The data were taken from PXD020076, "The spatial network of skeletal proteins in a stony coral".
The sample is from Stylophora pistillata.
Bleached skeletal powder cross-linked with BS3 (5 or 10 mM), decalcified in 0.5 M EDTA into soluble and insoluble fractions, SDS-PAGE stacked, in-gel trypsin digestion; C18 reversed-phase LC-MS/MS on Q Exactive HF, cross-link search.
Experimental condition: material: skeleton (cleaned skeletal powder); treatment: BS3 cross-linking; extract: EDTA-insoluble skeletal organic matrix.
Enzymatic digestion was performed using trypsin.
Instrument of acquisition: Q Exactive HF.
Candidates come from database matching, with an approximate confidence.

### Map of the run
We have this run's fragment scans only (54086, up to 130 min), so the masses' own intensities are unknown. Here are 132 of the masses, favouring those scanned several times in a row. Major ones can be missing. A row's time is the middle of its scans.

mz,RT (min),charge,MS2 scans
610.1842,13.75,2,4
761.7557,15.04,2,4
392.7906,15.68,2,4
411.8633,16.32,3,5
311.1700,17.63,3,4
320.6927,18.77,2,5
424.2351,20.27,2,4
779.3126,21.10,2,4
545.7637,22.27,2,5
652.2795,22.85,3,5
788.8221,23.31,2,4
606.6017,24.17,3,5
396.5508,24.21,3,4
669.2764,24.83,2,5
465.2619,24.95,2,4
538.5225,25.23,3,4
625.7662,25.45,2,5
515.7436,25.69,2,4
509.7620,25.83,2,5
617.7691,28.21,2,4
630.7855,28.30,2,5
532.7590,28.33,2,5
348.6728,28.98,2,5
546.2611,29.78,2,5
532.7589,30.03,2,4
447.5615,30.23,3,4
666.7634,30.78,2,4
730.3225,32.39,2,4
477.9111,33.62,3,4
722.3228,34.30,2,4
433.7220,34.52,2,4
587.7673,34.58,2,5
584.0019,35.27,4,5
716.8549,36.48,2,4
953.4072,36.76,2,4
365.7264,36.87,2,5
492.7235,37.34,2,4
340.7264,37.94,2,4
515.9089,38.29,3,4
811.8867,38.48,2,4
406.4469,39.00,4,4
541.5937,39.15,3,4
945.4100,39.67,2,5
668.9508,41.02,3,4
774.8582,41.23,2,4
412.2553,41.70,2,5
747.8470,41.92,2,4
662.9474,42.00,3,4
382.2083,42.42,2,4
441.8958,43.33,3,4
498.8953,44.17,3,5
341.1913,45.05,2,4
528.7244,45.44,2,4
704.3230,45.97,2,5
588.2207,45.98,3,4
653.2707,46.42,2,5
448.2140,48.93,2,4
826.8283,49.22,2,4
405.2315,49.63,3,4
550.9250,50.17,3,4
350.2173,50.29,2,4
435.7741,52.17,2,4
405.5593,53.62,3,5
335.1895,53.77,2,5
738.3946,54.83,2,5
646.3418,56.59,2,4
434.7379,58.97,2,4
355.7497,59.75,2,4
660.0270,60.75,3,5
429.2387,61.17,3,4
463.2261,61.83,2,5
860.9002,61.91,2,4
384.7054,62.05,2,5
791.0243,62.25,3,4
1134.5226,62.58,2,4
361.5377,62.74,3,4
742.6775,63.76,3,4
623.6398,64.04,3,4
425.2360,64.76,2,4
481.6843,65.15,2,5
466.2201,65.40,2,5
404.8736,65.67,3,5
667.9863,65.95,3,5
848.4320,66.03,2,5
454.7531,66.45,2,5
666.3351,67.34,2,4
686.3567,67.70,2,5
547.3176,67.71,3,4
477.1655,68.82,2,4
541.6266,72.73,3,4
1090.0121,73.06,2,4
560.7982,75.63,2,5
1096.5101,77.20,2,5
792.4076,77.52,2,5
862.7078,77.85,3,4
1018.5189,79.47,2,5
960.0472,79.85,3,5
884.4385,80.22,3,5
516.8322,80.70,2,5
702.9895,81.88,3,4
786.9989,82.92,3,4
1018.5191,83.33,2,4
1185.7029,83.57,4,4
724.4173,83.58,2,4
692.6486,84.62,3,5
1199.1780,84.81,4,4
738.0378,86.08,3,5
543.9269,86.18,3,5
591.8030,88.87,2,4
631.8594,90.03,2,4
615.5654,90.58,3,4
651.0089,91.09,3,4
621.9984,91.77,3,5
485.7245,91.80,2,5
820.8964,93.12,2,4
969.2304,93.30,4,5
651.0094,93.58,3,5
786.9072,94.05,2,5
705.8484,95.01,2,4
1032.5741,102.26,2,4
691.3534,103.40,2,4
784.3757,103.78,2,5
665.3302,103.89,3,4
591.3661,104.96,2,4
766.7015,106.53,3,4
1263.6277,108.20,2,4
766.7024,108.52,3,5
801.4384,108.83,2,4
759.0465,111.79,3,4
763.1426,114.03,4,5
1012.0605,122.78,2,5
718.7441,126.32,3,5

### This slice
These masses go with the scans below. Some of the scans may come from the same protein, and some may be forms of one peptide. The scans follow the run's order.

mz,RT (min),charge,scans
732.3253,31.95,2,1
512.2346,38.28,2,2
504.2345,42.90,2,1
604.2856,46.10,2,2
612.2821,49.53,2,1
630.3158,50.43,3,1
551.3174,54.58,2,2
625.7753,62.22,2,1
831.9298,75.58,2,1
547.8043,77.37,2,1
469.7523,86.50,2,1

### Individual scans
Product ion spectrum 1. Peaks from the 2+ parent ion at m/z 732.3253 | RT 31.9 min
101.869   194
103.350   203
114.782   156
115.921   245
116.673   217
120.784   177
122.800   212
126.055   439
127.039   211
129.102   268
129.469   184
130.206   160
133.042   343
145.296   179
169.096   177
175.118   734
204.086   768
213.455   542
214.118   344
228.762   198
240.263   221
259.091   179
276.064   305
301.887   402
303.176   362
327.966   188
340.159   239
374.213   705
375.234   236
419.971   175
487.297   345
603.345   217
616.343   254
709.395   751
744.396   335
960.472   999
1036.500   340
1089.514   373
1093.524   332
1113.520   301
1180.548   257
Ion assignments: y1 +R 175.12, y2 +Q 303.18, y3 +A 374.21, y4 +I 487.30, y5 +E 616.34, y6 +Q 744.40, y8 +SE 960.47, y9 +E 1089.51, immonium C(cam) 133.04
Peptide: VDC(cam)ESEQEIAQR (secure)
Source protein: Endoplasmic reticulum resident protein 44 (Erp44, A0A2B4S150)

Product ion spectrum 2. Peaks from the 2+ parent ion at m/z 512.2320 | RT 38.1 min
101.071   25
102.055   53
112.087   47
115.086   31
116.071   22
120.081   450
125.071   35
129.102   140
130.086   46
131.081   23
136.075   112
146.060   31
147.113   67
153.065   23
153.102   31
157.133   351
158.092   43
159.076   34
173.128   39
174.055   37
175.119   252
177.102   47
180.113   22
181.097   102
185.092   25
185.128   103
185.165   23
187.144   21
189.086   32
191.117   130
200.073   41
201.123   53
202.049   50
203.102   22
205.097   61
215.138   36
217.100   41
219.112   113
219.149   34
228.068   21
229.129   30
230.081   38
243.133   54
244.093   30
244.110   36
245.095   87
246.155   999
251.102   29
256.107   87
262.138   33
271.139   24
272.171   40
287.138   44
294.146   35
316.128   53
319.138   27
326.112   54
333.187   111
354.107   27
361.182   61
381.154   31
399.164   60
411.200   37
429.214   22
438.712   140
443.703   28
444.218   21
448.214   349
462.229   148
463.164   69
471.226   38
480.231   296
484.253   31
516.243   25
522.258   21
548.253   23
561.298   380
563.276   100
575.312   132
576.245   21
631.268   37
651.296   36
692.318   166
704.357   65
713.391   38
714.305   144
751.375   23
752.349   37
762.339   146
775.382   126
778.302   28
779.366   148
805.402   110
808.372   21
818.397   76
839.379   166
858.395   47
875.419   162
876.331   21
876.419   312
Ion assignments: y1 +R 175.12, y2 +A 246.16, y3 +D 361.18, y4 +S 448.21, y5 +I 561.30, y6 +W(diox) 779.37, y7 +P 876.42, y7^2 438.71, b2 +M(ox)P 245.10, b3 +W(diox) 463.16, b4 +I 576.25, b6 +SD 778.30, y1-17 158.09, y2-17 229.13, y6-17 762.34, b2-64 181.10, b3-64 399.16, b6-64 714.31, a2 217.10, a4 548.25, precursor-64^2 480.23, internal PW(diox)I 429.21, internal PW(diox)IS 516.24, internal PW(diox)ISD 631.27, immonium R-17 112.09
Peptide: M(ox)PW(diox)ISDAR (probable)
Source protein: Disintegrin and metalloproteinase domain-containing protein 9 (ADAM9, A0A2B4RAW4)

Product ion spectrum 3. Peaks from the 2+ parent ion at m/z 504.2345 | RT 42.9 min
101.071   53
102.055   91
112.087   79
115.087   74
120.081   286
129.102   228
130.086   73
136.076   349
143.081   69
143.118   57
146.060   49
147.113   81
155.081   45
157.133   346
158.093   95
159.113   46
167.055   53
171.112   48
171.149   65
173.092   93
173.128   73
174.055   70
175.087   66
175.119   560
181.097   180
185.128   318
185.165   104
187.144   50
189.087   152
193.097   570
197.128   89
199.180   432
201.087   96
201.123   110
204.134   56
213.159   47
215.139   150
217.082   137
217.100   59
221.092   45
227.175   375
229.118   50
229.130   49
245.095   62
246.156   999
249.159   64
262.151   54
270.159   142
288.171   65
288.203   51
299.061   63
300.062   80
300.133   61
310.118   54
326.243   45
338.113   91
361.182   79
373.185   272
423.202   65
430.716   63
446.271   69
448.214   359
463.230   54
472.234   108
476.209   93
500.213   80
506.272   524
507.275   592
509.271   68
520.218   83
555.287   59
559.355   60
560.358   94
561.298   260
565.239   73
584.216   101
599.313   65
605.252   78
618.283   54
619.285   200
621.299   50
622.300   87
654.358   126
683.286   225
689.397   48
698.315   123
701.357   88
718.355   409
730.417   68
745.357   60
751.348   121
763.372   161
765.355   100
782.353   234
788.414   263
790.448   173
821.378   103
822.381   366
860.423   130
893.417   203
Relative to scan 2, this peptide measures about 15.99 Da lighter. Recurring here: scan 2's b2, y1, y2, y3, y4 and y5. Moved by the same mass, divided by the ion's charge: scan 2's y6 to 763.37, y7 to 860.42, y7^2 to 430.72.
Ion assignments: y1 +R 175.12, y2 +A 246.16, y3 +D 361.18, y4 +S 448.21, y5 +I 561.30, y6 +W(ox) 763.37, y7 +P 860.42, y7^2 430.72, b2 +M(ox)P 245.10, y1-17 158.09, y2-17 229.13, y6-18 745.36, y6-18^2 373.19, b2-64 181.10, b6-64 698.32, a2 217.10, precursor-64^2 472.23, immonium R-17 112.09
Peptide: M(ox)PW(ox)ISDAR (probable)
Source protein: Disintegrin and metalloproteinase domain-containing protein 9 (ADAM9, A0A2B4RAW4)

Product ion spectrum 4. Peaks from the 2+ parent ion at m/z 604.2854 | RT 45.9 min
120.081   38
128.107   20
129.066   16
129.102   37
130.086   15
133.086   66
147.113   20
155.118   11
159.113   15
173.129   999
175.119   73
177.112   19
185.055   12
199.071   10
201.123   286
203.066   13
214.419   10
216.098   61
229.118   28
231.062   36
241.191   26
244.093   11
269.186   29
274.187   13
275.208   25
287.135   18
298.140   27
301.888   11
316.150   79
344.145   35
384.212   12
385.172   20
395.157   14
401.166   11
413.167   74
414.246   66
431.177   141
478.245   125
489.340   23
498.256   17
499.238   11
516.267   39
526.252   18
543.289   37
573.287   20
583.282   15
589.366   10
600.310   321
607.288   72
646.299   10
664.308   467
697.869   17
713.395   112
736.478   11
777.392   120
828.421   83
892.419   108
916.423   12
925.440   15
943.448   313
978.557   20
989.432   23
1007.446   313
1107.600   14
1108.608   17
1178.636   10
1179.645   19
Ion assignments: y1 +R 175.12, y2 +V 274.19, y4 +GM(ox) 478.25, y5 +E 607.29, y6 +G 664.31, y7 +L 777.39, y8 +D 892.42, y9 +D 1007.45, b2 +SI 201.12, b3 +D 316.15, b4 +D 431.18, y4-64 414.25, y5-64 543.29, y6-64 600.31, y6-18 646.30, y7-64 713.40, y8-64 828.42, y9-64 943.45, y9-18 989.43, b3-18 298.14, b4-18 413.17, b5-18 526.25, a2 173.13, internal DD-28 203.07, internal ID 229.12, internal DD 231.06, internal GEG 244.09, internal IDD 344.15, internal DDLG 401.17
Peptide: SIDDLGEGM(ox)VR (secure)
Source protein: Disintegrin and metalloproteinase domain-containing protein 9 (ADAM9, A0A2B4RAW4)

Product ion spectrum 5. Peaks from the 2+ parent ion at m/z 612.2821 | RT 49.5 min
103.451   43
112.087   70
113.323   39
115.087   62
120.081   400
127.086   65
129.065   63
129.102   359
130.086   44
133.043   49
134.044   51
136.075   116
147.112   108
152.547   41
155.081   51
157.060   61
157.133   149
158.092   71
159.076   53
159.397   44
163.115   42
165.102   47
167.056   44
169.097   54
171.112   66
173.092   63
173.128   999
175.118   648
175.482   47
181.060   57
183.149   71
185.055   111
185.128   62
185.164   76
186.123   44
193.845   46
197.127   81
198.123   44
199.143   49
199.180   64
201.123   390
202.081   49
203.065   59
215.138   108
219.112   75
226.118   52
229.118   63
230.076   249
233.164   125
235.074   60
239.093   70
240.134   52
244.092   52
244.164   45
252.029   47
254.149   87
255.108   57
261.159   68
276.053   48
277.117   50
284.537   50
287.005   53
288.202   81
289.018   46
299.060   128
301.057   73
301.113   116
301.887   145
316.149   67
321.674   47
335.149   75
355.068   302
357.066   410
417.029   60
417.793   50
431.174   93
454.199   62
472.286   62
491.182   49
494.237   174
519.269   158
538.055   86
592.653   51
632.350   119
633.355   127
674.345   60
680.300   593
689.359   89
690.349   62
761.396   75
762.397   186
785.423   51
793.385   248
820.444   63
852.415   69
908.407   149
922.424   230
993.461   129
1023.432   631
Against scan 4, this peptide measures about 15.99 Da heavier. The peaks in common include that scan's b2, b3, b4 and y1. Moved by the same mass: that scan's y4 to 494.24, y6 to 680.30, y7 to 793.39, y8 to 908.41, y9 to 1023.43.
Ion assignments: y1 +R 175.12, y4 +GM(diox)V 494.24, y6 +GE 680.30, y7 +L 793.39, y8 +D 908.41, y9 +D 1023.43, b2 +SI 201.12, b3 +D 316.15, b4 +D 431.17, y1-17 158.09, a2 173.13, internal GEG 244.09, immonium R-17 112.09
Peptide: SIDDLGEGM(diox)VR (probable)
Source protein: Disintegrin and metalloproteinase domain-containing protein 9 (ADAM9, A0A2B4RAW4)

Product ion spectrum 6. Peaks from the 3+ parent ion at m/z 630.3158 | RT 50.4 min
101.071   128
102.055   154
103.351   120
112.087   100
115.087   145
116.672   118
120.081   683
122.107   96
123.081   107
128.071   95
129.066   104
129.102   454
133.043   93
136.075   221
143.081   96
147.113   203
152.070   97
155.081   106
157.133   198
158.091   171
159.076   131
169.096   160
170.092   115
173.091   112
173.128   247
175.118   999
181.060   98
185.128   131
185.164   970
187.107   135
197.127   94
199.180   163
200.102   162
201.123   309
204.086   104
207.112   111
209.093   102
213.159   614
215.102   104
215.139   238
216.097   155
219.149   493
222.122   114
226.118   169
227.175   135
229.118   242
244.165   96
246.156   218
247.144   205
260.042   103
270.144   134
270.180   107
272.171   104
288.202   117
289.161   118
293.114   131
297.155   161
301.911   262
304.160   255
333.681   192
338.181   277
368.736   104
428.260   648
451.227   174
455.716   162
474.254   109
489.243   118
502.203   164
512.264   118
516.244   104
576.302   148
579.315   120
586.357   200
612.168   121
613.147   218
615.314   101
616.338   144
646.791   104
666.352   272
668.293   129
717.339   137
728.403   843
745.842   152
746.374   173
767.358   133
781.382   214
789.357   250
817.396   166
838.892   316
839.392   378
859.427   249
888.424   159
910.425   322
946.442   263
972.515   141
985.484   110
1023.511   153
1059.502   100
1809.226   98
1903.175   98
Ion assignments: y1 +R 175.12, y2 +E 304.16, y3 +F 451.23, y3^2 226.12, y5 +SK 666.35, y5^2 333.68, y6 +D 781.38, y7 +E 910.43, y7^2 455.72, b2 +IV 213.16, y1-17 158.09, a2 185.16, immonium E 102.06, immonium R-17 112.09, immonium F 120.08, immonium C(cam) 133.04
Peptide: IVVSSTC(cam)KTEDSKFER with an M+3 precursor (probable)
Source protein: Disintegrin and metalloproteinase domain-containing protein 9 (ADAM9, A0A2B4RAW4)

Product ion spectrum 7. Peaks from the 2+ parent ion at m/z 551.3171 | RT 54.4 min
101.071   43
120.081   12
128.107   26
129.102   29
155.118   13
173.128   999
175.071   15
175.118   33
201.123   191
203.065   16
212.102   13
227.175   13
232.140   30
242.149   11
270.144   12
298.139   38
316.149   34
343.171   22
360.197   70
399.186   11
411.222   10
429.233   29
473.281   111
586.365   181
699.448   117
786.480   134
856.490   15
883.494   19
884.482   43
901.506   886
Ion assignments: y1 +R 175.12, y2 +G 232.14, y3 +Q 360.20, y4 +I 473.28, y5 +L 586.37, y6 +I 699.45, y7 +S 786.48, y8 +N(deam) 901.51, b2 +TV 201.12, b3 +N(deam) 316.15, y3-17 343.17, y8-18 883.49, y8-17 884.48, b3-18 298.14, a2 173.13, internal N(deam)S-28 175.07, internal N(deam)S 203.07, internal IL 227.18, internal IQ 242.15, internal N(deam)SIL 429.23, immonium Q 101.07
Peptide: TVN(deam)SILIQGR (secure)
Source protein: Disintegrin and metalloproteinase domain-containing protein 9 (ADAM9, A0A2B4RAW4)

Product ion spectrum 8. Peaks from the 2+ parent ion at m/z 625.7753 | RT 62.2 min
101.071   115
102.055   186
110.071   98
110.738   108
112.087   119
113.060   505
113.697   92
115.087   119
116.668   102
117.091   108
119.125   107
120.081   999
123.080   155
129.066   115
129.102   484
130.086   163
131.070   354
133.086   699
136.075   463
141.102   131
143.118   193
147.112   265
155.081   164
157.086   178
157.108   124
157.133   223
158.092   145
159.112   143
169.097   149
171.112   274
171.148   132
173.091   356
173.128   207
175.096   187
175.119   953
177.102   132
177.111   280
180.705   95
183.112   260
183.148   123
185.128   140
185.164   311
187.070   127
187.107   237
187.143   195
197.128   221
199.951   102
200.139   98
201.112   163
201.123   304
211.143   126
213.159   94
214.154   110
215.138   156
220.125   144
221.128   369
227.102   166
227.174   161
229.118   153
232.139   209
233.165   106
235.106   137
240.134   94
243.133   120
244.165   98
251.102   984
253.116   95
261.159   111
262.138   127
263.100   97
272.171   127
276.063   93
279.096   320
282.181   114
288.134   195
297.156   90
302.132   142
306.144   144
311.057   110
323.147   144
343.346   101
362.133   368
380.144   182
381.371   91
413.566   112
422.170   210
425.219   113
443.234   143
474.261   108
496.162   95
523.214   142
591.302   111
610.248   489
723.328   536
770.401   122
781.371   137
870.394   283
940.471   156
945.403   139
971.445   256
Ion assignments: y1 +K 147.11, y2 +D 262.14, y3 +C(cam) 422.17, y4 +T 523.21, y5 +S 610.25, y6 +L 723.33, y7 +F 870.39, y8 +T 971.45, b2 +DY 279.10, b3 +T 380.14, y1-18 129.10, y1-17 130.09, b3-18 362.13, a2 251.10, immonium F 120.08, immonium Y 136.08
Peptide: DYTFLSTC(cam)DK with an M+1 precursor (secure)
Source protein: Disintegrin and metalloproteinase domain-containing protein 9 (ADAM9, A0A2B4RAW4)

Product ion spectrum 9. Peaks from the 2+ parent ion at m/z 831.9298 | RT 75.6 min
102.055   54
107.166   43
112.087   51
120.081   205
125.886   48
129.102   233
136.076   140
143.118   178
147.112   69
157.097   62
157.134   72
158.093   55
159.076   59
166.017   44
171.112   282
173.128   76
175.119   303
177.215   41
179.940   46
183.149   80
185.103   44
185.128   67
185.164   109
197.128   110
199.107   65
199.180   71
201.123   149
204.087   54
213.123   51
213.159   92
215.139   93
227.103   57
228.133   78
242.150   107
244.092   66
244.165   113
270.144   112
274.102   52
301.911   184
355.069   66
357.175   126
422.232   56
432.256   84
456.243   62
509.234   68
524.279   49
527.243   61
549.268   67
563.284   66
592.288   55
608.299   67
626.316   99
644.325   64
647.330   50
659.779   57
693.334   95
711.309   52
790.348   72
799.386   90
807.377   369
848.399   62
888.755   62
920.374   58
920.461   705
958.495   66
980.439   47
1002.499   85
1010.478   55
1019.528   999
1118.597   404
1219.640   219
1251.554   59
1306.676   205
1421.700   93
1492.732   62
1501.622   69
Ion assignments: y1 +R 175.12, y4 +SGL 432.26, y5 +C(cam) 592.29, y6 +T 693.33, y7 +N 807.38, y8 +L 920.46, y9 +V 1019.53, y10 +V 1118.60, y11 +T 1219.64, y12 +S 1306.68, y13 +D 1421.70, y14 +A 1492.73, b2 +GL 171.11, b3 +A 242.15, b4 +D 357.18, b7 +STV 644.33, y1-17 158.09, y7-17 790.35, y9-17 1002.50, b6-18 527.24, b7-18 626.32, a2 143.12, internal LA-28 157.13, internal TV-28 173.13, internal LA 185.13, internal VL-28 185.16, internal TV 201.12, internal VL 213.16, internal LN 228.13, internal ADS 274.10, immonium R-17 112.09
Peptide: GLADSTVVLNTC(cam)SGLR (secure)
Source protein: Disintegrin and metalloproteinase domain-containing protein 9 (ADAM9, A0A2B4RAW4)

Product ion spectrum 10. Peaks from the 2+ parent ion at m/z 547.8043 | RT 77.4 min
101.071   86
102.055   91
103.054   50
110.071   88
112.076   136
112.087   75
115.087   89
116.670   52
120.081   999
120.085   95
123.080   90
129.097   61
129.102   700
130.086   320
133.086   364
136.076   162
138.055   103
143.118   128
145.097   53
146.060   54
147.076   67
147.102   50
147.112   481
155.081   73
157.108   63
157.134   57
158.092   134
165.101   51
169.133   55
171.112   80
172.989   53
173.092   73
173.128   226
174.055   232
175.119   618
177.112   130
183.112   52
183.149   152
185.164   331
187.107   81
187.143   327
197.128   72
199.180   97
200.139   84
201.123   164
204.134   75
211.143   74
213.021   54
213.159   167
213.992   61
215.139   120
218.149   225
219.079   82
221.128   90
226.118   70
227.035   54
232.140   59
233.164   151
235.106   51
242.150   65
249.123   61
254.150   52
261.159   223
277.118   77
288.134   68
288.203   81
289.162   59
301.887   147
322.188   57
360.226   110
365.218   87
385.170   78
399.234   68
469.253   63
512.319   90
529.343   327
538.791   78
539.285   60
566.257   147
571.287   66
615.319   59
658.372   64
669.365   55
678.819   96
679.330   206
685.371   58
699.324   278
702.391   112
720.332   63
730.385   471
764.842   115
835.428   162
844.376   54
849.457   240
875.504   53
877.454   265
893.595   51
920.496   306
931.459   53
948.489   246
Ion assignments: y1 +K 147.11, y2 +A 218.15, y3 +F 365.22, b3 +RLE 399.23, b4 +L 512.32, b5 +W(diox) 730.39, b6 +F 877.45, b7 +A 948.49, y1-18 129.10, y1-17 130.09, y2-18 200.14, y2-17 201.12, y4-17 566.26, b7-17 931.46, a5 702.39, a6 849.46, a7 920.50, precursor-18^2 538.79, precursor-17^2 539.29, immonium E 102.06, immonium R-17 112.09, immonium F 120.08
Peptide: RLELW(diox)FAK (probable)
Source protein: Disintegrin and metalloproteinase domain-containing protein 9 (ADAM9, A0A2B4RAW4)

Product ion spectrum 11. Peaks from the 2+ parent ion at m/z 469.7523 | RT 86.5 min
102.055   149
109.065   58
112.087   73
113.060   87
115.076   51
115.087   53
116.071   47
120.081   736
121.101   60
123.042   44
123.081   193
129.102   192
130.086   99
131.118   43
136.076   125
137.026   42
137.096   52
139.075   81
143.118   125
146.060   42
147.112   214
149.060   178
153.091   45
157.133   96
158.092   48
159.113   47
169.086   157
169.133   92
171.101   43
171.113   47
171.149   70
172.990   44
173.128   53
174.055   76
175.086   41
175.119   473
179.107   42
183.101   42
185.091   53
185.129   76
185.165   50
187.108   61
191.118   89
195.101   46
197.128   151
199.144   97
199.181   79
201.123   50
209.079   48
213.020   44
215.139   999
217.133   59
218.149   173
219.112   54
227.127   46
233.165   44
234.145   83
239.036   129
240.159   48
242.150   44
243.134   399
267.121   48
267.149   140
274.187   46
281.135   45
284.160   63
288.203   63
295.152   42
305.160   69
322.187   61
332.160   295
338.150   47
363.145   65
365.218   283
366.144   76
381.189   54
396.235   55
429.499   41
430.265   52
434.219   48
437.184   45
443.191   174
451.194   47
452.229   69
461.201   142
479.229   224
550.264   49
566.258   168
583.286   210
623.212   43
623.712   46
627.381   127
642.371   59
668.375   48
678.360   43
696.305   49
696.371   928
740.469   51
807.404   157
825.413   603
Against scan 10, this peptide measures about 156.10 Da lighter. Recurring here: scan 10's y1, y2 and y3. Shifted by that mass: that scan's b3 to 243.13 (b2 here).
Ion assignments: y1 +K 147.11, y2 +A 218.15, y3 +F 365.22, y4 +W(diox) 583.29, y5 +L 696.37, y6 +E 825.41, b2 +LE 243.13, y1-18 129.10, y1-17 130.09, y2-17 201.12, y4-17 566.26, y6-18 807.40, a2 215.14, internal FA-28 191.12, internal FA 219.11, internal LW(diox) 332.16, internal W(diox)F-28 338.15, internal W(diox)F 366.14, internal W(diox)FA 437.18, internal ELW(diox)-18 443.19, internal ELW(diox) 461.20, internal LW(diox)F 479.23, internal LW(diox)FA 550.26, immonium E 102.06, immonium F 120.08
Peptide: LELW(diox)FAK (probable)
Source protein: Disintegrin and metalloproteinase domain-containing protein 9 (ADAM9, A0A2B4RAW4)

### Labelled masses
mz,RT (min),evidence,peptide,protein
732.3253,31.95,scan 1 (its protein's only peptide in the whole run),VDC(cam)ESEQEIAQR,Erp44 (rests on one peptide)
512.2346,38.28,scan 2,M(ox)PW(diox)ISDAR,ADAM9
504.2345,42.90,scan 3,M(ox)PW(ox)ISDAR,ADAM9
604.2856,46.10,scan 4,SIDDLGEGM(ox)VR,ADAM9
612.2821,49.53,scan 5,SIDDLGEGM(diox)VR,ADAM9
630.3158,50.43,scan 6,IVVSSTC(cam)KTEDSKFER with an M+3 precursor,ADAM9
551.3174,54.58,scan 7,TVN(deam)SILIQGR,ADAM9
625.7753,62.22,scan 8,DYTFLSTC(cam)DK with an M+1 precursor,ADAM9
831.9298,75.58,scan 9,GLADSTVVLNTC(cam)SGLR,ADAM9
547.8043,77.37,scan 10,RLELW(diox)FAK,ADAM9
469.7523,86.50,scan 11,LELW(diox)FAK,ADAM9

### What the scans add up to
- Scans 2, 3, 4, 5, 6, 7, 8, 9, 10 and 11: 8 peptides of Disintegrin and metalloproteinase domain-containing protein 9 (ADAM9, A0A2B4RAW4). These scans cover residues 119-134, 572-587, 625-632, 693-702, 838-848, 1121-1128 and 1295-1304 of its 1796 residues.